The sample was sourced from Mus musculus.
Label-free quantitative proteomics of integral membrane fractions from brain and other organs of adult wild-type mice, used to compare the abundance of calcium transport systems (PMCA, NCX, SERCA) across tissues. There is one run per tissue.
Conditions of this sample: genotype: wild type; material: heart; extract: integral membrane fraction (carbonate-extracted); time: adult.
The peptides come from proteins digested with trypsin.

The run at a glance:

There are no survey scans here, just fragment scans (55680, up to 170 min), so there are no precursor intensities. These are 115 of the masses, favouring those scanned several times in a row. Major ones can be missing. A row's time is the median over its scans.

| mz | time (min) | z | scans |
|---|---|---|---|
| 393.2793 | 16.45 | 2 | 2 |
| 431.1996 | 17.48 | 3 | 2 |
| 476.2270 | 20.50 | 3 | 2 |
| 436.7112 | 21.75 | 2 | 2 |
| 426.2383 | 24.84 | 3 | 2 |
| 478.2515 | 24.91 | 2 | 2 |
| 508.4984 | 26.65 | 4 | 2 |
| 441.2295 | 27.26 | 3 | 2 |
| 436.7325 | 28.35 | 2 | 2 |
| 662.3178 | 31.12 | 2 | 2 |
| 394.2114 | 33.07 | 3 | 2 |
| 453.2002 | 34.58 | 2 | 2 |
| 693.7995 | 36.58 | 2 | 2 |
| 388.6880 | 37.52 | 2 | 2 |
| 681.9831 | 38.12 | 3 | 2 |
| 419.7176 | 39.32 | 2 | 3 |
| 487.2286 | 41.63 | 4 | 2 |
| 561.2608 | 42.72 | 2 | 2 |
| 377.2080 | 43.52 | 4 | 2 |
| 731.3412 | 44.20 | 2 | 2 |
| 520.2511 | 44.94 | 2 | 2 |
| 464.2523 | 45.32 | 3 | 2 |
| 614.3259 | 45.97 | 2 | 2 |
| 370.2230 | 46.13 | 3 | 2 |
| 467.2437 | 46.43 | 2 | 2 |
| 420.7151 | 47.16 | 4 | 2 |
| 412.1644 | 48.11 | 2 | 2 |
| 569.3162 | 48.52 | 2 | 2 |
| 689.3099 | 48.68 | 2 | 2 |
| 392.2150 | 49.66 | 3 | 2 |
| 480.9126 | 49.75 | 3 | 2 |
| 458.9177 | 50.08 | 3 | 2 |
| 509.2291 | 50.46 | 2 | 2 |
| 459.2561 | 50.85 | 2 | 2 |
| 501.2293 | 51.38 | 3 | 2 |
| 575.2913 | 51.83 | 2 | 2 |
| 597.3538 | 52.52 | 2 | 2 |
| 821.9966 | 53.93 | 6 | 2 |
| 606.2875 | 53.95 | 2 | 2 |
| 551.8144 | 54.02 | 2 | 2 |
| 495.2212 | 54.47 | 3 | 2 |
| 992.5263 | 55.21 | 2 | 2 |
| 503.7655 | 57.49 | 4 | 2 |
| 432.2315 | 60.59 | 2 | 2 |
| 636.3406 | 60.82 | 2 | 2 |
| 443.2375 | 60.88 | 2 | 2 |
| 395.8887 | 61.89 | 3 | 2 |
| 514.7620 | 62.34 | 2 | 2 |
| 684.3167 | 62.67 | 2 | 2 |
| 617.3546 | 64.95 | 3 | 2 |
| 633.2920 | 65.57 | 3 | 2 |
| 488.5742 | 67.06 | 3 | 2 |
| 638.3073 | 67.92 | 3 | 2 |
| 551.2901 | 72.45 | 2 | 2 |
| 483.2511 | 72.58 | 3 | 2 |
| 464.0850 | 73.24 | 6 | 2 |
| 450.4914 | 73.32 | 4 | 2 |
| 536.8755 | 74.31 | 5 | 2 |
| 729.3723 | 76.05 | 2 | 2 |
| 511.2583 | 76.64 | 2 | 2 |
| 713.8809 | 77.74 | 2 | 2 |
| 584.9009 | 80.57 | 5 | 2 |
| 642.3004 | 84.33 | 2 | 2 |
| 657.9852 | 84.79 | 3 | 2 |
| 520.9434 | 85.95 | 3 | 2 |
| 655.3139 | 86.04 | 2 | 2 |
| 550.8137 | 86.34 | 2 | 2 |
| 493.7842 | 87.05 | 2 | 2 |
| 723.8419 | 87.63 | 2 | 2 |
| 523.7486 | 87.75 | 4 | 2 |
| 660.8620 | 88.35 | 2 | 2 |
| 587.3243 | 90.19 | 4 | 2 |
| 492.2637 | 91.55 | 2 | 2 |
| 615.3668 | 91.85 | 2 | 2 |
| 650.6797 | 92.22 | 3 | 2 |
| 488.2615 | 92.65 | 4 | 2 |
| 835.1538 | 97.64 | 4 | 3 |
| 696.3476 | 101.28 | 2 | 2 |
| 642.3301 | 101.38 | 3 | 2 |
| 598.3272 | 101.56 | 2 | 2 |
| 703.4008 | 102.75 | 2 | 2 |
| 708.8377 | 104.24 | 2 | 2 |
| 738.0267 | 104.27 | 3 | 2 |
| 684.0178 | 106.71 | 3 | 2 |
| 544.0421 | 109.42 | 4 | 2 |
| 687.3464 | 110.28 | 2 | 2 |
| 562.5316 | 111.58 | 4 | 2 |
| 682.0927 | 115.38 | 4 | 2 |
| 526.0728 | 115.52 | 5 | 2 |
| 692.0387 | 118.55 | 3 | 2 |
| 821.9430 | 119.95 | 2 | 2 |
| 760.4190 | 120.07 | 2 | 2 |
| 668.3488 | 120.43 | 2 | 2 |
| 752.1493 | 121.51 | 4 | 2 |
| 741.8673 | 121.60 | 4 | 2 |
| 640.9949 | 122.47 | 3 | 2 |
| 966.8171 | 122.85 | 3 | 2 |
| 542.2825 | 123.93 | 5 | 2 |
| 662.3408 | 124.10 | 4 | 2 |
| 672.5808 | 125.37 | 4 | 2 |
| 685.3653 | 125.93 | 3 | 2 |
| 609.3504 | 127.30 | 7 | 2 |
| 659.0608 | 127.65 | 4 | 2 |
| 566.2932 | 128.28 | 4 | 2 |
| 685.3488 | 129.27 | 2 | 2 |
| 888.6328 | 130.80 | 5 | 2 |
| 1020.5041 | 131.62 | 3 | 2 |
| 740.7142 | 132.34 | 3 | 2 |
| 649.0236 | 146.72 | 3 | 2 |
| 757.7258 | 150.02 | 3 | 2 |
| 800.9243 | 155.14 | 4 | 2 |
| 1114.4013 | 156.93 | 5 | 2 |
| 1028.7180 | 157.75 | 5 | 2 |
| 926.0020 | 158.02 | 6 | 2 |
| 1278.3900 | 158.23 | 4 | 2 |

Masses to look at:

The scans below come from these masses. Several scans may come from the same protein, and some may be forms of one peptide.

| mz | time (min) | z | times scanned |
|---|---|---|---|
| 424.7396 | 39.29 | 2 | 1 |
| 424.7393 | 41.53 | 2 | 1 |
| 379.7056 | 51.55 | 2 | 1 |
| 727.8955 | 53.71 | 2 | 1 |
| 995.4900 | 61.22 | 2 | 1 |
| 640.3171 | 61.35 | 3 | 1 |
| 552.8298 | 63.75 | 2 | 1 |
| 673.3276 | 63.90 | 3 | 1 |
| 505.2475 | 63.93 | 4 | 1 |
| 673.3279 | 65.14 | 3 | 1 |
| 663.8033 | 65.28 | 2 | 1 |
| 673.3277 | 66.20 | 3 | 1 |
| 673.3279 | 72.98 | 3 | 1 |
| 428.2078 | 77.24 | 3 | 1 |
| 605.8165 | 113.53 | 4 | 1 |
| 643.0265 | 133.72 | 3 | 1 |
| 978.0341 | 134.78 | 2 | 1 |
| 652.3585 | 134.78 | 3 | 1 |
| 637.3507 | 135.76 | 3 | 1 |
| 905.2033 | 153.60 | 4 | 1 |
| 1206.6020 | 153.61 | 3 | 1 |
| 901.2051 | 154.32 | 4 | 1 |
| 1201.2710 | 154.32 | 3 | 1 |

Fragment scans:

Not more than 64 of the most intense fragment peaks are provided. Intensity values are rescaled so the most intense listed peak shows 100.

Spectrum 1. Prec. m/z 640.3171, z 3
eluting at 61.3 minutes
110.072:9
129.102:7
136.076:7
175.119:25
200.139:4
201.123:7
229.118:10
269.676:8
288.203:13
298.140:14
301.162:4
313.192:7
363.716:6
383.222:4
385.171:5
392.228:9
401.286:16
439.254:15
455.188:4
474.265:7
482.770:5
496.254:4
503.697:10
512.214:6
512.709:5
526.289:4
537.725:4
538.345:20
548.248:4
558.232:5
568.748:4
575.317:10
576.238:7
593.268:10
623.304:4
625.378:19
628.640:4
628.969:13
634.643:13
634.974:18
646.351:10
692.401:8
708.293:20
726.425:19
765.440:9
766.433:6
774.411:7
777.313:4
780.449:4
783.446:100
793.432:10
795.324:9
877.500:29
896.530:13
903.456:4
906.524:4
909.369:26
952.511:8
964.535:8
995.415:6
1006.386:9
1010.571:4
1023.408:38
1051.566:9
Explained peaks: 175.119 = y1, 288.203 = y2, 401.286 = y3, 538.345 = y4, 269.676 = y4(2+), 625.378 = y5, 313.192 = y5(2+), 726.425 = y6, 363.716 = y6(2+), 783.446 = y7, 392.228 = y7(2+), 896.530 = y8, 1010.571 = y9, 301.162 = b3, 593.268 = b5, 708.293 = b6, 795.324 = b7, 909.369 = b8, 455.188 = b8(2+), 1023.408 = b9, 512.214 = b9(2+), 568.748 = b10(2+), 765.440 = y7-18, 383.222 = y7-18(2+), 576.238 = b5-17, 777.313 = b7-18, 1006.386 = b9-17, 503.697 = b9-17(2+), 995.415 = a9, 634.643 = p-17(3+), 110.072 = H immonium, 136.076 = Y immonium, 634.974 = p-17(3+) M+1
Leading candidate: GSRYEDSNNLGTSHLLR, 0.99

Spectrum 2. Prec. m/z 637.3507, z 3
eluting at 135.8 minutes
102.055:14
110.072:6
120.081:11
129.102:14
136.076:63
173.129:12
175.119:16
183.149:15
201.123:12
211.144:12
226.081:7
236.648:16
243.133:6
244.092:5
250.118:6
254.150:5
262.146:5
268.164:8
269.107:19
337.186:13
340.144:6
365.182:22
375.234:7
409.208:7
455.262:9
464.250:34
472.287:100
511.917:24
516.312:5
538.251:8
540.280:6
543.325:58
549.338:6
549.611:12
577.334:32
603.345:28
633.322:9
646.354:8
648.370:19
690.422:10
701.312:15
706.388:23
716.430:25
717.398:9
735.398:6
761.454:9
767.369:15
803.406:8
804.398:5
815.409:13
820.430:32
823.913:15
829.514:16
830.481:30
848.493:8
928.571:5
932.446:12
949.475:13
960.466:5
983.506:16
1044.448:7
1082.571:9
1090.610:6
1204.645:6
Explained peaks: 175.119 = y1, 375.234 = y3, 472.287 = y4, 236.648 = y4(2+), 543.325 = y5, 706.388 = y6, 820.430 = y7, 949.475 = y8, 211.144 = b2, 365.182 = b4, 577.334 = b6, 690.422 = b7, 761.454 = b8, 848.493 = b9, 1090.610 = b11, 1204.645 = b12, 455.262 = y4-17, 803.406 = y7-17, 932.446 = y8-17, 830.481 = b9-18, 183.149 = a2, 337.186 = a4, 549.338 = a6, 173.129 = SL-28 internal, 201.123 = SL internal, 226.081 = EN-18 internal, 243.133 = LE internal, 244.092 = EN internal, 464.250 = PN[-17.0265]GLV internal, 102.055 = E immonium, 136.076 = Y immonium
Leading candidate: LPN[-17.0265]GLVIASLENYAPLSR, 0.70

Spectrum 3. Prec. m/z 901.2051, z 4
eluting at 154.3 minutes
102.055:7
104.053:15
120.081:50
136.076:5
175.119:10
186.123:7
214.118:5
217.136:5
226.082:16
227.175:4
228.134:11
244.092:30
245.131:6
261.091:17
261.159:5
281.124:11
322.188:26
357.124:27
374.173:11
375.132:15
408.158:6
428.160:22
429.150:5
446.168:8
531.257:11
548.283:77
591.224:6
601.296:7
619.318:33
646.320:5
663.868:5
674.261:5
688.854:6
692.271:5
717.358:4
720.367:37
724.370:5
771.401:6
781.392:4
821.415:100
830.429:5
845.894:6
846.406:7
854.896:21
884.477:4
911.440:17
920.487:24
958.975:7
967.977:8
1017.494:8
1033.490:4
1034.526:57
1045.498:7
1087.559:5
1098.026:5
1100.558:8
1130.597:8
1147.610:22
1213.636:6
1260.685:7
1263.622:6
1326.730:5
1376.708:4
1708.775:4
Explained peaks: 175.119 = y1, 322.188 = y2, 548.283 = y4, 619.318 = y5, 720.367 = y6, 821.415 = y7, 920.487 = y8, 1034.526 = y9, 1147.610 = y10, 1260.685 = y11, 244.092 = b2, 375.132 = b3, 446.168 = b4, 1708.775 = b15, 854.896 = b15(2+), 911.440 = b16(2+), 967.977 = b17(2+), 1033.490 = b18(2+), 1098.026 = b19(2+), 531.257 = y4-17, 1017.494 = y9-17, 1130.597 = y10-17, 226.082 = b2-18, 357.124 = b3-18, 428.160 = b4-18, 429.150 = b4-17, 591.224 = b5-18, 692.271 = b6-18, 845.894 = b15-18(2+), 958.975 = b17-18(2+), 102.055 = a1, 186.123 = NV-28 internal, 214.118 = NV internal, 217.136 = LM-28 internal, 227.175 = IL internal, 228.134 = LN internal, 245.131 = LM internal, 261.091 = ME internal, 261.159 = FL internal, 374.173 = LME internal, 408.158 = MEF internal, 104.053 = M immonium, 120.081 = F immonium, 136.076 = Y immonium
Leading candidate: ENMAYTVEGIRSDIEILMEFLLNVTTAPEFR, 0.99

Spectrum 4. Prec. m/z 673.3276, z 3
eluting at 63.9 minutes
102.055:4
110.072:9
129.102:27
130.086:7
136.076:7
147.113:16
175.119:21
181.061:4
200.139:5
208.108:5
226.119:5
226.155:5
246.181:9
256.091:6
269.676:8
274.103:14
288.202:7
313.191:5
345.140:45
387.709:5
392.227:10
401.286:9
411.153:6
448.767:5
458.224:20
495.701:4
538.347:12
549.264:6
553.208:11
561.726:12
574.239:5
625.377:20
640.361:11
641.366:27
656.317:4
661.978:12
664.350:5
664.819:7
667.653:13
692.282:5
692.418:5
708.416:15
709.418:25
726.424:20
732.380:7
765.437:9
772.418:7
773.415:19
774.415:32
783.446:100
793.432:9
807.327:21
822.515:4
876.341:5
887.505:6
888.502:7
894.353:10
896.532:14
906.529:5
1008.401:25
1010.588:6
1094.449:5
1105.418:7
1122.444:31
Relative to scan 1, this peptide measures about 99.03 Da heavier. Recurring here: scan 1's y4, y4(2+), y5, y5(2+), y6, y7, y7(2+) and y8. Shifted by that mass, divided by the ion's charge: scan 1's b6 to 807.327 (b7 here), b7 to 894.353 (b8 here), b8 to 1008.401 (b9 here), b9 to 1122.444 (b10 here), b9(2+) to 561.726 (b10(2+) here).
Explained peaks: 175.119 = y1, 288.202 = y2, 401.286 = y3, 538.347 = y4, 269.676 = y4(2+), 625.377 = y5, 313.191 = y5(2+), 726.424 = y6, 783.446 = y7, 392.227 = y7(2+), 896.532 = y8, 448.767 = y8(2+), 807.327 = b7, 894.353 = b8, 1008.401 = b9, 1122.444 = b10, 561.726 = b10(2+), 708.416 = y6-18, 765.437 = y7-18, 876.341 = b8-18, 495.701 = b9-18(2+), 1105.418 = b10-17, 553.208 = b10-17(2+), 1094.449 = a10, 667.653 = p-17(3+), 102.055 = E immonium, 110.072 = H immonium, 136.076 = Y immonium
Leading candidate: [+27.9949]-AGSRYEDSNNLGTSHLLR, 0.70; or AGS[+27.9949]RYEDSNNLGTSHLLR, 0.20
Too few site-determining ions to place the modification firmly.

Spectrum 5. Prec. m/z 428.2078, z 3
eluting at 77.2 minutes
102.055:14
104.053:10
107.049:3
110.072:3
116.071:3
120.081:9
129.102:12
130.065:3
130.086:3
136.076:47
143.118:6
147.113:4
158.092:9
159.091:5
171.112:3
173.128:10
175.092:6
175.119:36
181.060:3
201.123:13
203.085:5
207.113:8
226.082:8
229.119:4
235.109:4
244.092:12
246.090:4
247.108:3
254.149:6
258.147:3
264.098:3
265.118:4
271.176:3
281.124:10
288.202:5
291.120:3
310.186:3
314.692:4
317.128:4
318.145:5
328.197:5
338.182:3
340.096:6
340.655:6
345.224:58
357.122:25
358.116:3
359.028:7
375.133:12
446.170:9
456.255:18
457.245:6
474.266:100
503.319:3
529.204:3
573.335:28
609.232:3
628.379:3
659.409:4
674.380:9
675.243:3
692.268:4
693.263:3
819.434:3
Relative to scan 3, this peptide measures about 2319.19 Da lighter. Recurring here: that scan's b2, b3, b4 and y1.
Explained peaks: 175.119 = y1, 288.202 = y2, 345.224 = y3, 474.266 = y4, 573.335 = y5, 674.380 = y6, 244.092 = b2, 375.133 = b3, 446.170 = b4, 609.232 = b5, 158.092 = y1-17, 271.176 = y2-17, 328.197 = y3-17, 456.255 = y4-18, 819.434 = y7-18, 226.082 = b2-18, 357.122 = b3-18, 692.268 = b6-18, 102.055 = a1, 143.118 = GI-28 internal, 171.112 = GI internal, 173.128 = TV-28 internal, 201.123 = TV internal, 203.085 = MA internal, 207.113 = AY-28 internal, 229.119 = VE internal, 235.109 = AY internal, 246.090 = NM internal, 247.108 = YT-18 internal, 265.118 = YT internal, 317.128 = NMA internal, 104.053 = M immonium, 136.076 = Y immonium
Leading candidate: ENMAYTVEGIR, 0.99

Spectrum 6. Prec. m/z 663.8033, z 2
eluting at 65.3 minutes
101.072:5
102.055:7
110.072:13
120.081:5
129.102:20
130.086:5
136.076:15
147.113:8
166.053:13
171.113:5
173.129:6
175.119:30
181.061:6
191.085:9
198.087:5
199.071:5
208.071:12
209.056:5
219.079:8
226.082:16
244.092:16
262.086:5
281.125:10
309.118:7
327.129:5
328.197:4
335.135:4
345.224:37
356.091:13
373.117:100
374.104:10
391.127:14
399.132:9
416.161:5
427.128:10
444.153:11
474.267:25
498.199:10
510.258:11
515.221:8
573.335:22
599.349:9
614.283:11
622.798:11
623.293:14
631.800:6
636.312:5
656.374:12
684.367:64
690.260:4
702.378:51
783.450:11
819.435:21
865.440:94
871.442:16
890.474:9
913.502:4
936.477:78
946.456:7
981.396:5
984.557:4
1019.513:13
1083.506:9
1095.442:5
Compared with scan 5, this peptide measures about 43.99 Da heavier. Shared peaks include scan 5's b2, y1, y3, y4 and y5.
Explained peaks: 175.119 = y1, 345.224 = y3, 474.267 = y4, 573.335 = y5, 702.378 = y6, 865.440 = y7, 936.477 = y8, 1083.506 = y9, 244.092 = b2, 391.127 = b3, 328.197 = y3-17, 684.367 = y6-18, 1019.513 = y9-64, 226.082 = b2-18, 327.129 = b3-64, 373.117 = b3-18, 374.104 = b3-17, 444.153 = b4-18, 102.055 = a1, 631.800 = p-64(2+), 171.113 = GI internal, 191.085 = M[+15.9949]A-28 internal, 219.079 = M[+15.9949]A internal, 262.086 = NM[+15.9949] internal, 136.076 = Y immonium
Leading candidate: ENM[+15.9949]AYT[+27.9949]VEGIR, 0.90

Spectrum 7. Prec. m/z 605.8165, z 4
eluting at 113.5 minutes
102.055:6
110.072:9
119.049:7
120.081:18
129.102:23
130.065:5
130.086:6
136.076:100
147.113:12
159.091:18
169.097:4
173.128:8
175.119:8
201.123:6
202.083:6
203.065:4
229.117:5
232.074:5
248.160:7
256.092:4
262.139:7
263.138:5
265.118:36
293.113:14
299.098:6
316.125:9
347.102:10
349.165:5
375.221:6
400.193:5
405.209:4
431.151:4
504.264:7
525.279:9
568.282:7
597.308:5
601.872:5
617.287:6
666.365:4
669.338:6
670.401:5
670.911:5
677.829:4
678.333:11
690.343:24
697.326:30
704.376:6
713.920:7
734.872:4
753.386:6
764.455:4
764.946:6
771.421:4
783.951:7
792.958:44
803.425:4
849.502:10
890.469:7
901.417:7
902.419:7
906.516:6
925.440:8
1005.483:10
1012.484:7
Explained peaks: 147.113 = y1, 248.160 = y2, 601.872 = y11(2+), 670.401 = y12(2+), 713.920 = y13(2+), 764.455 = y14(2+), 792.958 = y15(2+), 849.502 = y16(2+), 906.516 = y17(2+), 293.113 = b2, 129.102 = y1-18, 130.086 = y1-17, 783.951 = y15-18(2+), 265.118 = a2, 173.128 = SL-28 internal, 201.123 = SL internal, 202.083 = SN internal, 203.065 = DS internal, 316.125 = SNN internal, 431.151 = DSNN internal, 102.055 = E immonium, 110.072 = H immonium, 136.076 = Y immonium
Leading candidate: YEDSNNLGTSHLLRLASSLTTK, 0.90

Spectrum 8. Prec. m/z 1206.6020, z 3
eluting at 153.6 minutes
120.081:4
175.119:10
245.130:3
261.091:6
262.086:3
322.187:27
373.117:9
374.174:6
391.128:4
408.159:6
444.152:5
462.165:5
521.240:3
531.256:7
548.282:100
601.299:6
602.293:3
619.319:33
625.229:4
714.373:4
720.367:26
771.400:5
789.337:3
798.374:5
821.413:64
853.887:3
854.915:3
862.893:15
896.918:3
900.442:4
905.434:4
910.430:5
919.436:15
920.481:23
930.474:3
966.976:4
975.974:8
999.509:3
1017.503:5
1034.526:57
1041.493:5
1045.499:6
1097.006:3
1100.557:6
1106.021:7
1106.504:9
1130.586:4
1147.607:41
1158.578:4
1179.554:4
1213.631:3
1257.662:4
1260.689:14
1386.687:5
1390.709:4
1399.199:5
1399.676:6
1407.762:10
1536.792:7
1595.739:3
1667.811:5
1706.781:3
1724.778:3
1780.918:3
Against scan 3, the neutral mass is about 15.99 Da heavier. Recurring here: that scan's y4, y5, y6, y7, y8, y9, y10 and y11. Moved by the same mass, divided by the ion's charge: that scan's b3 to 391.128, b4 to 462.165, b15 to 1724.778, b15(2+) to 862.893, b16(2+) to 919.436.
Explained peaks: 175.119 = y1, 322.187 = y2, 548.282 = y4, 619.319 = y5, 720.367 = y6, 821.413 = y7, 920.481 = y8, 1034.526 = y9, 1147.607 = y10, 1260.689 = y11, 1407.762 = y12, 1536.792 = y13, 1780.918 = y15, 391.128 = b3, 462.165 = b4, 625.229 = b5, 1595.739 = b14, 798.374 = b14(2+), 1724.778 = b15, 862.893 = b15(2+), 919.436 = b16(2+), 975.974 = b17(2+), 1041.493 = b18(2+), 1106.021 = b19(2+), 1179.554 = b20(2+), 1399.199 = b24(2+), 531.256 = y4-17, 602.293 = y5-17, 1017.503 = y9-17, 1130.586 = y10-17, 373.117 = b3-18, 444.152 = b4-18, 1706.781 = b15-18, 853.887 = b15-18(2+), 910.430 = b16-18(2+), 966.976 = b17-18(2+), 1097.006 = b19-18(2+), 245.130 = LM internal, 261.091 = ME internal, 262.086 = NM[+15.9949] internal, 374.174 = LME internal, 408.159 = MEF internal, 521.240 = LMEF internal, 120.081 = F immonium
Leading candidate: ENM[+15.9949]AYTVEGIRSDIEILMEFLLNVTTAPEFR, 0.99

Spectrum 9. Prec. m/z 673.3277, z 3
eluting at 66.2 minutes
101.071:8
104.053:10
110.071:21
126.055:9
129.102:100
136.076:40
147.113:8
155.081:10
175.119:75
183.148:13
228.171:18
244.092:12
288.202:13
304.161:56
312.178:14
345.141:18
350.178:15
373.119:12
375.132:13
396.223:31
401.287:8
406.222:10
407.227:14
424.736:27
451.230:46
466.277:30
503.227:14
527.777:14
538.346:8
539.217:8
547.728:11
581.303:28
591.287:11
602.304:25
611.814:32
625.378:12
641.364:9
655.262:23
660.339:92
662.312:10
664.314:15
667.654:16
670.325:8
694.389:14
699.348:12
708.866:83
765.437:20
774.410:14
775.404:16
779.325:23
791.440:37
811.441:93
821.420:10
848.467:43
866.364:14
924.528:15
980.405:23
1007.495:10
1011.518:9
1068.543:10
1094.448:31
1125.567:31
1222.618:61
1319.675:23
Compared with scan 1, this peptide measures about 99.03 Da heavier. Recurring here: that scan's y1, y2, y3, y4 and y5.
Explained peaks: 175.119 = y1, 288.202 = y2, 401.287 = y3, 538.346 = y4, 625.378 = y5, 811.441 = y7, 406.222 = y7(2+), 924.528 = y8, 779.325 = b7, 866.364 = b8, 980.405 = b9, 1094.448 = b10, 547.728 = b10(2+), 1222.618 = y11-17, 611.814 = y11-17(2+), 539.217 = b10-17(2+), 101.071 = a2, 667.654 = p-17(3+), 110.071 = H immonium, 136.076 = Y immonium
Leading candidate: AGSRYEDSNNLGT[+27.9949]SHLLR, 0.80; or AGSRYEDSNNLGTS[+27.9949]HLLR, 0.05
Too few site-determining ions to place the modification firmly.

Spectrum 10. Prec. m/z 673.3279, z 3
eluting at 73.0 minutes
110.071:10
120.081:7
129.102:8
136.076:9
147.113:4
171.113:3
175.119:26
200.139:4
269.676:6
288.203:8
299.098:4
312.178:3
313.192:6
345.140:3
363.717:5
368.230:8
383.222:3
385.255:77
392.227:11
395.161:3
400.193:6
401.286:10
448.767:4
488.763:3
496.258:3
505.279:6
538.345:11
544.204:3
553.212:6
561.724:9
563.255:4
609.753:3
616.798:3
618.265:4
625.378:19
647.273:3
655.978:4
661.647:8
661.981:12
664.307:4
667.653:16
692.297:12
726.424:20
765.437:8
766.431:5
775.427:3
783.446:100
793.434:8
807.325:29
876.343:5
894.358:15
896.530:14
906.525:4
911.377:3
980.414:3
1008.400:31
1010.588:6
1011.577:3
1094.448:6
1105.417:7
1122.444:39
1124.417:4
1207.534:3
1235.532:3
Relative to scan 1, the neutral mass is about 99.03 Da heavier. Shared peaks include scan 1's y4(2+), y5, y5(2+), y6, y6(2+), y7, y7(2+) and y8. Shifted by that mass: that scan's b3 to 400.193 (b4 here), b5 to 692.297 (b6 here), b6 to 807.325 (b7 here), b7 to 894.358 (b8 here), b8 to 1008.400 (b9 here).
Explained peaks: 175.119 = y1, 288.203 = y2, 401.286 = y3, 538.345 = y4, 269.676 = y4(2+), 625.378 = y5, 313.192 = y5(2+), 726.424 = y6, 363.717 = y6(2+), 783.446 = y7, 392.227 = y7(2+), 896.530 = y8, 448.767 = y8(2+), 400.193 = b4, 563.255 = b5, 692.297 = b6, 807.325 = b7, 894.358 = b8, 1008.400 = b9, 1122.444 = b10, 561.724 = b10(2+), 1235.532 = b11, 618.265 = b11(2+), 765.437 = y7-18, 383.222 = y7-18(2+), 395.161 = b7-18(2+), 876.343 = b8-18, 1105.417 = b10-17, 553.212 = b10-17(2+), 609.753 = b11-17(2+), 664.307 = a6, 1094.448 = a10, 1207.534 = a11, 667.653 = p-17(3+), 171.113 = LG internal, 110.071 = H immonium, 136.076 = Y immonium
Leading candidate: [+27.9949]-AGSRYEDSNNLGTSHLLR, 0.80; or AGS[+27.9949]RYEDSNNLGTSHLLR, 0.05
Too few site-determining ions to place the modification firmly.

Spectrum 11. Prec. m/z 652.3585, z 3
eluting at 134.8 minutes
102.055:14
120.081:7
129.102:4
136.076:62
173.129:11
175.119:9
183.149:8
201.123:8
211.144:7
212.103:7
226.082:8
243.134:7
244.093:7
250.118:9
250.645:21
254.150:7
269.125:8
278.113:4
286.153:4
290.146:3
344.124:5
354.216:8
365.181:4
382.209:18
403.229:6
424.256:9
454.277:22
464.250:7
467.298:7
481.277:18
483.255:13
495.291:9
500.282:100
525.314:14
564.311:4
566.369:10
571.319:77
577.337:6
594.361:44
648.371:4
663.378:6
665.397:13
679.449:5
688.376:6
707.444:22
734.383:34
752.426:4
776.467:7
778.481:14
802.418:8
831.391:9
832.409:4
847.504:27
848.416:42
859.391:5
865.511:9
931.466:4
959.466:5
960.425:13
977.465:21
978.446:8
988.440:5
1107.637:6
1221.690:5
Explained peaks: 175.119 = y1, 290.146 = y2, 403.229 = y3, 500.282 = y4, 250.645 = y4(2+), 571.319 = y5, 734.383 = y6, 848.416 = y7, 977.465 = y8, 211.144 = b2, 382.209 = b4, 495.291 = b5, 594.361 = b6, 707.444 = b7, 778.481 = b8, 865.511 = b9, 1107.637 = b11, 1221.690 = b12, 483.255 = y4-17, 831.391 = y7-17, 959.466 = y8-18, 365.181 = b4-17, 577.337 = b6-17, 847.504 = b9-18, 183.149 = a2, 354.216 = a4, 467.298 = a5, 566.369 = a6, 679.449 = a7, 173.129 = SL-28 internal, 201.123 = SL internal, 212.103 = PN internal, 226.082 = EN-18 internal, 243.134 = LE internal, 244.093 = EN internal, 250.118 = NY-28 internal, 269.125 = PNG internal, 278.113 = NY internal, 481.277 = PNGLV internal, 102.055 = E immonium, 136.076 = Y immonium
Leading candidate: LPNGLVIASLENYAPLS[+27.9949]R, 0.90

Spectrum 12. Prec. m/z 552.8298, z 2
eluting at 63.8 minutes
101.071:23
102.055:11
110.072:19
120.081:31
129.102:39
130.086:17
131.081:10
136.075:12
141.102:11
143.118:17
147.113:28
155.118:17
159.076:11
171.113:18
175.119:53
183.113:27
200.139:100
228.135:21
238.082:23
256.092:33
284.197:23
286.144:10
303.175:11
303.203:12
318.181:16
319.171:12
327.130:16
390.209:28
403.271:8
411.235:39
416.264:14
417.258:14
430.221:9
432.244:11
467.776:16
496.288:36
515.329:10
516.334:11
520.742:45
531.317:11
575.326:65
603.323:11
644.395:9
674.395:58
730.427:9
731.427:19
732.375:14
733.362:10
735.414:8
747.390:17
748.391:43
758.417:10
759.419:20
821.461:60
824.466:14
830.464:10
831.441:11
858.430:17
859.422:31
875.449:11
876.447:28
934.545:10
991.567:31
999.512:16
Explained peaks: 175.119 = y1, 319.171 = y3, 390.209 = y4, 575.326 = y5, 674.395 = y6, 821.461 = y7, 411.235 = y7(2+), 934.545 = y8, 467.776 = y8(2+), 991.567 = y9, 496.288 = y9(2+), 171.113 = b2, 284.197 = b3, 143.118 = a2, 318.181 = GLF internal, 120.081 = F immonium
Leading candidate: IGLFVK[+57.0215]AGSR, 0.90

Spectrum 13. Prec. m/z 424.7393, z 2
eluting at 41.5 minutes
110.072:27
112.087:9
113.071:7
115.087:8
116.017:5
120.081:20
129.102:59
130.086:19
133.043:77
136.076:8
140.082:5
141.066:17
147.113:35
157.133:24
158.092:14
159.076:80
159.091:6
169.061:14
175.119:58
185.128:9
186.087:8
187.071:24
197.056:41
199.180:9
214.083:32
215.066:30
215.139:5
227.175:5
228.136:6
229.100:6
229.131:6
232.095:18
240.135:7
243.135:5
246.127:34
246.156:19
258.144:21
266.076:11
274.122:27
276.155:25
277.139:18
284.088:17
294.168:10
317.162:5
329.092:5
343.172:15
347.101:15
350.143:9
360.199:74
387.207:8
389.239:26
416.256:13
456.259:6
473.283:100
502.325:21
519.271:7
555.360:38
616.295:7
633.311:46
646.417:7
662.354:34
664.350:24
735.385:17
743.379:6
Explained peaks: 147.113 = y1, 276.155 = y2, 664.350 = y6, 735.385 = y7, 185.128 = b2, 129.102 = y1-18, 130.086 = y1-17, 258.144 = y2-18, 157.133 = a2
Leading candidate: LASSLTT[+27.9949]K, 0.40

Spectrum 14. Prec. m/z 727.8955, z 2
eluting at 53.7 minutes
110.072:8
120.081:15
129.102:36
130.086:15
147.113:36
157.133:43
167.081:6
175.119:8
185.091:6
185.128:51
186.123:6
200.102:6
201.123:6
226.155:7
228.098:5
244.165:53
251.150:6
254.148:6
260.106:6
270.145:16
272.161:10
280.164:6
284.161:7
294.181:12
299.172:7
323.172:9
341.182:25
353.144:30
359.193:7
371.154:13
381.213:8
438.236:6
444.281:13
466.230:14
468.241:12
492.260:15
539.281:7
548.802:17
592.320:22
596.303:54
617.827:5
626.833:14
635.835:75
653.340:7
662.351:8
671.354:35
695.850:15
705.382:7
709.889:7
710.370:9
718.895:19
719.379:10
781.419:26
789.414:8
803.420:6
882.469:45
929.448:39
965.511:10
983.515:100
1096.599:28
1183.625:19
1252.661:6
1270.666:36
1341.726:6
Explained peaks: 147.113 = y1, 294.181 = y2, 381.213 = y3, 468.241 = y4, 539.281 = y5, 596.303 = y6, 781.419 = y7, 882.469 = y8, 983.515 = y9, 492.260 = y9(2+), 1096.599 = y10, 548.802 = y10(2+), 1183.625 = y11, 592.320 = y11(2+), 1270.666 = y12, 635.835 = y12(2+), 671.354 = y13(2+), 185.128 = b2, 272.161 = b3, 359.193 = b4, 129.102 = y1-18, 130.086 = y1-17, 965.511 = y9-18, 1252.661 = y12-18, 626.833 = y12-18(2+), 662.351 = y13-18(2+), 254.148 = b3-18, 341.182 = b4-18, 157.133 = a2, 244.165 = a3, 718.895 = p-18(2+), 719.379 = p-17(2+), 201.123 = SL internal, 120.081 = F immonium
Leading candidate: LASSLTTK[+57.0215]GASSFK, 0.90

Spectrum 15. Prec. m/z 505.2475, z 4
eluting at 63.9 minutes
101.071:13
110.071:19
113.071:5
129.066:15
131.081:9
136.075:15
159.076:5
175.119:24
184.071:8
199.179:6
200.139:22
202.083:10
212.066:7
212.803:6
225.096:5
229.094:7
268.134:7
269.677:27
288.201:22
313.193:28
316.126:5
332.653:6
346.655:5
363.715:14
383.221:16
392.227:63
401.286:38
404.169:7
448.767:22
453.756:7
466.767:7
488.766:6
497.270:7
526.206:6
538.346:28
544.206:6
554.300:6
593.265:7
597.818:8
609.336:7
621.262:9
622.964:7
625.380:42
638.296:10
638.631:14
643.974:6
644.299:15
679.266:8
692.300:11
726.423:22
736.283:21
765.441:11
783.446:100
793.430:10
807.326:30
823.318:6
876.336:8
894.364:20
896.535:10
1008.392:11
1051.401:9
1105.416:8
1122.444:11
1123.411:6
Compared with scan 1, this peptide measures about 99.03 Da heavier. Recurring here: that scan's y4(2+), y5, y5(2+), y6, y6(2+), y7, y7(2+) and y8. Moved by the same mass: that scan's b5 to 692.300 (b6 here), b6 to 807.326 (b7 here), b7 to 894.364 (b8 here), b8 to 1008.392 (b9 here), b9 to 1122.444 (b10 here).
Explained peaks: 175.119 = y1, 288.201 = y2, 401.286 = y3, 538.346 = y4, 269.677 = y4(2+), 625.380 = y5, 313.193 = y5(2+), 726.423 = y6, 363.715 = y6(2+), 783.446 = y7, 392.227 = y7(2+), 896.535 = y8, 448.767 = y8(2+), 129.066 = b2, 692.300 = b6, 346.655 = b6(2+), 807.326 = b7, 404.169 = b7(2+), 894.364 = b8, 1008.392 = b9, 1122.444 = b10, 765.441 = y7-18, 383.221 = y7-18(2+), 497.270 = y9-17(2+), 554.300 = y10-17(2+), 597.818 = y11-17(2+), 876.336 = b8-18, 1105.416 = b10-17, 101.071 = a2, 131.081 = GT-28 internal, 159.076 = GT internal, 184.071 = SN-18 internal, 202.083 = SN internal, 225.096 = SH internal, 229.094 = NN internal, 316.126 = SNN internal, 110.071 = H immonium, 136.075 = Y immonium
Leading candidate: AGS[+27.9949]RYEDSNNLGTSHLLR, 0.60; or [+27.9949]-AGSRYEDSNNLGTSHLLR, 0.25
Too few site-determining ions to place the modification firmly.

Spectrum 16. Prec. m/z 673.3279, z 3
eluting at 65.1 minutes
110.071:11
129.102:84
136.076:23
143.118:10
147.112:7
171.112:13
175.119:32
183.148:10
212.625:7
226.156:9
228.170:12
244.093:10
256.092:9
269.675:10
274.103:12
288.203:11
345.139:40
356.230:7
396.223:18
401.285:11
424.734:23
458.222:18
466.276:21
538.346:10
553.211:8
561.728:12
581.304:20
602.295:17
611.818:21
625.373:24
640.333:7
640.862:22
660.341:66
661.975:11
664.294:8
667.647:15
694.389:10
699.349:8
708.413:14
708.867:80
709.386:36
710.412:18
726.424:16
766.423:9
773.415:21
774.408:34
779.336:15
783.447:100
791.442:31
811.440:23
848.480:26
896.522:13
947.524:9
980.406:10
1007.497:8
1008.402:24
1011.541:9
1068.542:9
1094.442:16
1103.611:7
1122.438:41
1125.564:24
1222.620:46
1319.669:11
Compared with scan 1, this peptide measures about 99.03 Da heavier. Shared peaks include that scan's y2, y3, y4, y4(2+), y5, y6, y7 and y8. Shifted by that mass, divided by the ion's charge: that scan's b8 to 1008.402 (b9 here), b9 to 1122.438 (b10 here), b9(2+) to 561.728 (b10(2+) here).
Explained peaks: 175.119 = y1, 288.203 = y2, 401.285 = y3, 538.346 = y4, 269.675 = y4(2+), 625.373 = y5, 726.424 = y6, 783.447 = y7, 896.522 = y8, 664.294 = b6, 779.336 = b7, 1008.402 = b9, 1122.438 = b10, 561.728 = b10(2+), 708.413 = y6-18, 709.386 = y6-17, 766.423 = y7-17, 1222.620 = y11-17, 611.818 = y11-17(2+), 553.211 = b10-17(2+), 980.406 = a9, 1094.442 = a10, 667.647 = p-17(3+), 110.071 = H immonium, 136.076 = Y immonium
Leading candidate: AGSRYEDS[+27.9949]NNLGTSHLLR, 0.80

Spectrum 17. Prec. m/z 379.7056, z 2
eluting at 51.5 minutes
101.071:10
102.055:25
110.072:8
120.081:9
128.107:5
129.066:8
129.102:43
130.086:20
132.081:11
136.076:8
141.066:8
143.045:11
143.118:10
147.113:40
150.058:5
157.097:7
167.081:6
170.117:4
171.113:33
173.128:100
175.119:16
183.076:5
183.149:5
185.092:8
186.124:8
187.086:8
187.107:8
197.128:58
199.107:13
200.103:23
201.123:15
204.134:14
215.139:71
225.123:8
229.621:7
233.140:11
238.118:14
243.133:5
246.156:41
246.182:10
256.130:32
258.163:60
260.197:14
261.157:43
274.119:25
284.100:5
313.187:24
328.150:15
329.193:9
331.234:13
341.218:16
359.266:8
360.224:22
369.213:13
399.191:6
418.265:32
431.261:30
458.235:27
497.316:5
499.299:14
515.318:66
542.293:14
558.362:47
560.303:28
Explained peaks: 147.113 = y1, 204.134 = y2, 261.157 = y3, 360.224 = y4, 431.261 = y5, 560.303 = y6, 199.107 = b2, 328.150 = b3, 399.191 = b4, 129.102 = y1-18, 130.086 = y1-17, 186.124 = y2-18, 187.107 = y2-17, 542.293 = y6-18, 171.113 = a2, 102.055 = E immonium
Leading candidate: [+27.9949]-GIEAVGGK, 0.90

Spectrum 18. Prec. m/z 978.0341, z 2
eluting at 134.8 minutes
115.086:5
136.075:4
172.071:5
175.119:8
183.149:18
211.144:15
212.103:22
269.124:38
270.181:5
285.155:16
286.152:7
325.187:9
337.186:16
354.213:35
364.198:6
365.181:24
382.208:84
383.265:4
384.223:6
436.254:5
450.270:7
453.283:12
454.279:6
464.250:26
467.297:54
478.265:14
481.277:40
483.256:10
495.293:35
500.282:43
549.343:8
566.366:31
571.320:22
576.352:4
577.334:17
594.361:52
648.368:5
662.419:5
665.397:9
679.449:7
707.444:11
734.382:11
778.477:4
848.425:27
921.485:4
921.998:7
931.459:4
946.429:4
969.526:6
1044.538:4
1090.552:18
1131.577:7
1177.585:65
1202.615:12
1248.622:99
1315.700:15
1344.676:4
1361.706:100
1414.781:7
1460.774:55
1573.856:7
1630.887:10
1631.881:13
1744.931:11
Same neutral mass as scan 11, in a different charge state and at about the same time. Recurring here: scan 11's b6, b7, b8, y1, y4, y5, y6 and y7.
Explained peaks: 175.119 = y1, 500.282 = y4, 571.320 = y5, 734.382 = y6, 848.425 = y7, 1090.552 = y9, 1177.585 = y10, 1248.622 = y11, 1361.706 = y12, 1460.774 = y13, 1573.856 = y14, 1630.887 = y15, 1744.931 = y16, 921.485 = y17(2+), 211.144 = b2, 325.187 = b3, 382.208 = b4, 495.293 = b5, 594.361 = b6, 707.444 = b7, 778.477 = b8, 483.256 = y4-17, 1344.676 = y12-17, 364.198 = b4-18, 365.181 = b4-17, 478.265 = b5-17, 576.352 = b6-18, 577.334 = b6-17, 183.149 = a2, 354.213 = a4, 467.297 = a5, 566.366 = a6, 679.449 = a7, 969.526 = p-17(2+), 172.071 = NG internal, 212.103 = PN internal, 269.124 = PNG internal, 270.181 = GLV internal, 285.155 = NGL internal, 383.265 = GLVI internal, 384.223 = NGLV internal, 481.277 = PNGLV internal, 136.075 = Y immonium, 1631.881 = y15 M+1
Leading candidate: LPNGLVIASLENYAPLS[+27.9949]R, 0.85

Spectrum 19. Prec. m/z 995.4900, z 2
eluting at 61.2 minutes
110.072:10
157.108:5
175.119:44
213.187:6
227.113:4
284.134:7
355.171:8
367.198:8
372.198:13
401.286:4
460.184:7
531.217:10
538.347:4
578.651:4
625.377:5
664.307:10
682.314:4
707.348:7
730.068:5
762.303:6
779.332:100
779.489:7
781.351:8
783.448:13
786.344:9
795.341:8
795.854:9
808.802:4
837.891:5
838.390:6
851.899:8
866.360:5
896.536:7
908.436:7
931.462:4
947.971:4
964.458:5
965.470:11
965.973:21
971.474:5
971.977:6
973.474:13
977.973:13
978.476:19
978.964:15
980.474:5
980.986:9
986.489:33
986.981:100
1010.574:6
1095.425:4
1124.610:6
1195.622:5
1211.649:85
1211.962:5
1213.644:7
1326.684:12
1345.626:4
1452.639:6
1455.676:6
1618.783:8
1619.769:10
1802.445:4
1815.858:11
Compared with scan 1, this peptide measures about 71.04 Da heavier. Shared peaks include that scan's y1, y3, y4, y5, y7, y8 and y9. Moved by the same mass: scan 1's b3 to 372.198 (b4 here), b5 to 664.307 (b6 here), b6 to 779.332 (b7 here), b7 to 866.360 (b8 here).
Explained peaks: 175.119 = y1, 401.286 = y3, 538.347 = y4, 625.377 = y5, 783.448 = y7, 896.536 = y8, 1010.574 = y9, 1124.610 = y10, 1211.649 = y11, 1326.684 = y12, 1618.783 = y14, 931.462 = y16(2+), 372.198 = b4, 664.307 = b6, 779.332 = b7, 866.360 = b8, 1452.639 = b14, 795.341 = b15(2+), 851.899 = b16(2+), 1815.858 = b17, 908.436 = b17(2+), 157.108 = y1-18, 355.171 = b4-17, 762.303 = b7-17, 786.344 = b15-18(2+), 986.489 = p-18(2+), 986.981 = p-17(2+), 110.072 = H immonium
Leading candidate: AGSRYEDSNNLGTSHLLR, 0.99

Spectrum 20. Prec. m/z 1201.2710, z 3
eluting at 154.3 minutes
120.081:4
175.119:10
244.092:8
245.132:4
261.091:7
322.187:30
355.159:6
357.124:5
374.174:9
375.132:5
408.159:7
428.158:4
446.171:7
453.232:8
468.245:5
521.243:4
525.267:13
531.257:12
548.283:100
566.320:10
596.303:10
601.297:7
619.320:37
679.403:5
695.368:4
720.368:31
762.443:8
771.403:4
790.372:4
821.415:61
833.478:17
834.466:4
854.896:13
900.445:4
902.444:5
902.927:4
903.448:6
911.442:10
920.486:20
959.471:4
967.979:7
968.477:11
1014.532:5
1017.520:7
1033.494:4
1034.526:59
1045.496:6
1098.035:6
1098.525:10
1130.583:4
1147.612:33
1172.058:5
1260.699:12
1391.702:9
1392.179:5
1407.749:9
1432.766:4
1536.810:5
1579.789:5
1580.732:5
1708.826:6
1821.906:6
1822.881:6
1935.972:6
Same neutral mass as scan 3, at another charge and at about the same time. The peaks in common include scan 3's y4, y5, y6, y7, y8, y9, y10 and y11.
Explained peaks: 175.119 = y1, 322.187 = y2, 548.283 = y4, 619.320 = y5, 720.368 = y6, 821.415 = y7, 920.486 = y8, 1034.526 = y9, 1147.612 = y10, 1260.699 = y11, 1407.749 = y12, 1536.810 = y13, 244.092 = b2, 375.132 = b3, 446.171 = b4, 790.372 = b14(2+), 854.896 = b15(2+), 911.442 = b16(2+), 967.979 = b17(2+), 1033.494 = b18(2+), 531.257 = y4-17, 903.448 = y8-17, 1130.583 = y10-17, 357.124 = b3-18, 428.158 = b4-18, 902.927 = b16-17(2+), 959.471 = b17-17(2+), 245.132 = LM internal, 261.091 = ME internal, 374.174 = LME internal, 408.159 = MEF internal, 521.243 = LMEF internal, 120.081 = F immonium, 968.477 = b17(2+) M+1
Leading candidate: ENMAYTVEGIRSDIEILMEFLLNVTTAPEFR, 0.99

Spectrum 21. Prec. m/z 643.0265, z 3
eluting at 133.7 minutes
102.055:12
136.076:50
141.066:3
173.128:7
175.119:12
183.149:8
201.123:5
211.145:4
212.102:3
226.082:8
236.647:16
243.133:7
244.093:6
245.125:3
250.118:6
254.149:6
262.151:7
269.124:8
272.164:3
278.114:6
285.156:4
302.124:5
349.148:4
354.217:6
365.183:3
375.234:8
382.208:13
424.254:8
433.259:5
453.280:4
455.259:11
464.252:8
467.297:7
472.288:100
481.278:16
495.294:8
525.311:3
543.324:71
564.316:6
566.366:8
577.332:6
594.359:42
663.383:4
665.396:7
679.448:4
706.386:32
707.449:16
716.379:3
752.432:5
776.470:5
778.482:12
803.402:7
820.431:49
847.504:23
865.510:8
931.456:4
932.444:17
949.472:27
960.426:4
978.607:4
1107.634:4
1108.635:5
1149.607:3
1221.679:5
Relative to scan 18, the neutral mass is about 28.00 Da lighter. The peaks in common include scan 18's b2, b4, b5, b6, b7, b8 and y1. Shifted by that mass: that scan's y4 to 472.288, y5 to 543.324, y6 to 706.386, y7 to 820.431, y10 to 1149.607.
Explained peaks: 175.119 = y1, 262.151 = y2, 375.234 = y3, 472.288 = y4, 236.647 = y4(2+), 543.324 = y5, 272.164 = y5(2+), 706.386 = y6, 820.431 = y7, 949.472 = y8, 1149.607 = y10, 211.145 = b2, 382.208 = b4, 495.294 = b5, 594.359 = b6, 707.449 = b7, 778.482 = b8, 865.510 = b9, 978.607 = b10, 1107.634 = b11, 1221.679 = b12, 245.125 = y2-17, 455.259 = y4-17, 525.311 = y5-18, 803.402 = y7-17, 931.456 = y8-18, 932.444 = y8-17, 365.183 = b4-17, 577.332 = b6-17, 847.504 = b9-18, 183.149 = a2, 467.297 = a5, 566.366 = a6, 679.448 = a7, 173.128 = SL-28 internal, 201.123 = SL internal, 212.102 = PN internal, 226.082 = EN-18 internal, 243.133 = LE internal, 244.093 = EN internal, 250.118 = NY-28 internal, 269.124 = PNG internal, 278.114 = NY internal, 285.156 = NGL internal, 349.148 = NYA internal, 481.278 = PNGLV internal, 102.055 = E immonium, 136.076 = Y immonium, 1108.635 = b11 M+1
Leading candidate: LPNGLVIASLENYAPLSR, 0.99

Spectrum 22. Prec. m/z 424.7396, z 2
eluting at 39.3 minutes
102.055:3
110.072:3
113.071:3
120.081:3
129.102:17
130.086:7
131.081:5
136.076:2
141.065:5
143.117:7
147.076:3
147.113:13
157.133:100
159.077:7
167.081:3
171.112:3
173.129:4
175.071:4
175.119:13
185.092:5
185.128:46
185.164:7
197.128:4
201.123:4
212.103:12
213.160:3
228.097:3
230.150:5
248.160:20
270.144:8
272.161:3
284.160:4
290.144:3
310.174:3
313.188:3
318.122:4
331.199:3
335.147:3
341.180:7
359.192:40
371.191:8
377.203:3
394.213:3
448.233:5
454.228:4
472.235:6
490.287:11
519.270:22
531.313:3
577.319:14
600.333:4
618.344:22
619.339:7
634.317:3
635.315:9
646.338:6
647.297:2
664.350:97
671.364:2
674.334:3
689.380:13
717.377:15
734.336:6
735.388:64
Against scan 14, the neutral mass is about 606.31 Da lighter. Recurring here: that scan's b2, b3, b4 and y1. Shifted by that mass: scan 14's y9 to 377.203 (y3 here), y10 to 490.287 (y4 here), y11 to 577.319 (y5 here), y12 to 664.350 (y6 here).
Explained peaks: 147.113 = y1, 248.160 = y2, 377.203 = y3, 490.287 = y4, 577.319 = y5, 664.350 = y6, 735.388 = y7, 185.128 = b2, 272.161 = b3, 359.192 = b4, 129.102 = y1-18, 130.086 = y1-17, 230.150 = y2-18, 646.338 = y6-18, 717.377 = y7-18, 341.180 = b4-18, 157.133 = a2, 331.199 = a4, 131.081 = AS-28 internal, 141.065 = AS-18 internal, 147.076 = SS-28 internal, 159.077 = AS internal, 173.129 = SL-28 internal, 175.071 = SS internal, 201.123 = SL internal
Leading candidate: LASSLT[+27.9949]TK, 0.90

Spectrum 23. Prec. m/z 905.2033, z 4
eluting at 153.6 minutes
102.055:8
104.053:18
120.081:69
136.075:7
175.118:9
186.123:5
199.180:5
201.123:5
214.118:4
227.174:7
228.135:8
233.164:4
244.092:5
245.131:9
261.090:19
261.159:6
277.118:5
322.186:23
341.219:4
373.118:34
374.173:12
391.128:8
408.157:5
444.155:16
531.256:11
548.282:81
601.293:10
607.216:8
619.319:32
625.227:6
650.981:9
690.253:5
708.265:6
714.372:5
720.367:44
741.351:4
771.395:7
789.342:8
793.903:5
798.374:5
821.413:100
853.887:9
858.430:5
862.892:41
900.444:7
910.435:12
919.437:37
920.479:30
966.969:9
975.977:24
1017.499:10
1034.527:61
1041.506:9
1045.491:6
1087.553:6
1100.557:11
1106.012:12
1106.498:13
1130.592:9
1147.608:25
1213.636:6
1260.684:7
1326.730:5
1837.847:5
Same neutral mass as scan 8, at another charge and at about the same time. Recurring here: that scan's y4, y5, y6, y7, y8, y9, y10 and y11.
Explained peaks: 175.118 = y1, 322.186 = y2, 548.282 = y4, 619.319 = y5, 720.367 = y6, 821.413 = y7, 920.479 = y8, 1034.527 = y9, 1147.608 = y10, 1260.684 = y11, 244.092 = b2, 391.128 = b3, 625.227 = b5, 798.374 = b14(2+), 862.892 = b15(2+), 1837.847 = b16, 919.437 = b16(2+), 975.977 = b17(2+), 1041.506 = b18(2+), 1106.012 = b19(2+), 531.256 = y4-17, 1017.499 = y9-17, 1130.592 = y10-17, 373.118 = b3-18, 444.155 = b4-18, 607.216 = b5-18, 708.265 = b6-18, 853.887 = b15-18(2+), 910.435 = b16-18(2+), 966.969 = b17-18(2+), 102.055 = a1, 186.123 = NV-28 internal, 199.180 = IL-28 internal, 201.123 = TV internal, 214.118 = NV internal, 227.174 = IL internal, 228.135 = LN internal, 233.164 = FL-28 internal, 245.131 = LM internal, 261.090 = ME internal, 261.159 = FL internal, 277.118 = EF internal, 341.219 = LLN internal, 374.173 = LME internal, 408.157 = MEF internal, 104.053 = M immonium, 120.081 = F immonium, 136.075 = Y immonium
Leading candidate: ENM[+15.9949]AYTVEGIRSDIEILMEFLLNVTTAPEFR, 0.99

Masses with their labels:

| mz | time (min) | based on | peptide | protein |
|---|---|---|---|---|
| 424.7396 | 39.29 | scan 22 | LASSLT[+27.9949]TK | Uqcrc2 |
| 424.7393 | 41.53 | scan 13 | LASSLTT[+27.9949]K (only a guess) | Uqcrc2, if the peptide is right |
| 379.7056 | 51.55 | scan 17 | [+27.9949]-GIEAVGGK | Uqcrc2 |
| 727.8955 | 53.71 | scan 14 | LASSLTTK[+57.0215]GASSFK | Uqcrc2 |
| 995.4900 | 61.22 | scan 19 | AGSRYEDSNNLGTSHLLR | Uqcrc2 |
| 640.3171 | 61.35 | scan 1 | GSRYEDSNNLGTSHLLR | Uqcrc2 |
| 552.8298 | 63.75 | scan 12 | IGLFVK[+57.0215]AGSR | Uqcrc2 |
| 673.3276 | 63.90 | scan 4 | [+27.9949]-AGSRYEDSNNLGTSHLLR (site uncertain) | Uqcrc2 |
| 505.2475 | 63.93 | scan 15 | AGS[+27.9949]RYEDSNNLGTSHLLR (site uncertain) | Uqcrc2 |
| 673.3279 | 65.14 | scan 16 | AGSRYEDS[+27.9949]NNLGTSHLLR (uncertain) | Uqcrc2, if the peptide is right |
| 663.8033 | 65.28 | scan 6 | ENM[+15.9949]AYT[+27.9949]VEGIR | Uqcrc2 |
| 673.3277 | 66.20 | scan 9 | AGSRYEDSNNLGT[+27.9949]SHLLR (site uncertain) | Uqcrc2 |
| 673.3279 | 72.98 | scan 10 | [+27.9949]-AGSRYEDSNNLGTSHLLR (site uncertain) | Uqcrc2 |
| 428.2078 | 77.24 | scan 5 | ENMAYTVEGIR | Uqcrc2 |
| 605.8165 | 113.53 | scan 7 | YEDSNNLGTSHLLRLASSLTTK | Uqcrc2 |
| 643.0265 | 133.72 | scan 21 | LPNGLVIASLENYAPLSR | Uqcrc2 |
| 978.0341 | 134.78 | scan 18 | LPNGLVIASLENYAPLS[+27.9949]R | Uqcrc2 |
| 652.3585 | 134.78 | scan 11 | LPNGLVIASLENYAPLS[+27.9949]R | Uqcrc2 |
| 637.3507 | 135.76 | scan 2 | LPN[-17.0265]GLVIASLENYAPLSR (uncertain) | Uqcrc2, if the peptide is right |
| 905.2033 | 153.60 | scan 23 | ENM[+15.9949]AYTVEGIRSDIEILMEFLLNVTTAPEFR | Uqcrc2 |
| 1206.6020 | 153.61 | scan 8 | ENM[+15.9949]AYTVEGIRSDIEILMEFLLNVTTAPEFR | Uqcrc2 |
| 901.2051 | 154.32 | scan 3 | ENMAYTVEGIRSDIEILMEFLLNVTTAPEFR | Uqcrc2 |
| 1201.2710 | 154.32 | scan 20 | ENMAYTVEGIRSDIEILMEFLLNVTTAPEFR | Uqcrc2 |

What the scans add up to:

- Scans 1, 3, 4, 5, 6, 7, 8, 9, 10, 11, 12, 14, 15, 17, 18, 19, 20, 21, 22 and 23: 10 peptides of Cytochrome b-c1 complex subunit 2, mitochondrial (Uqcrc2, Q9DB77). These scans cover residues 43-98, 102-109 and 117-147 of its 453 residues. Scans 2, 13 and 16 may belong here too.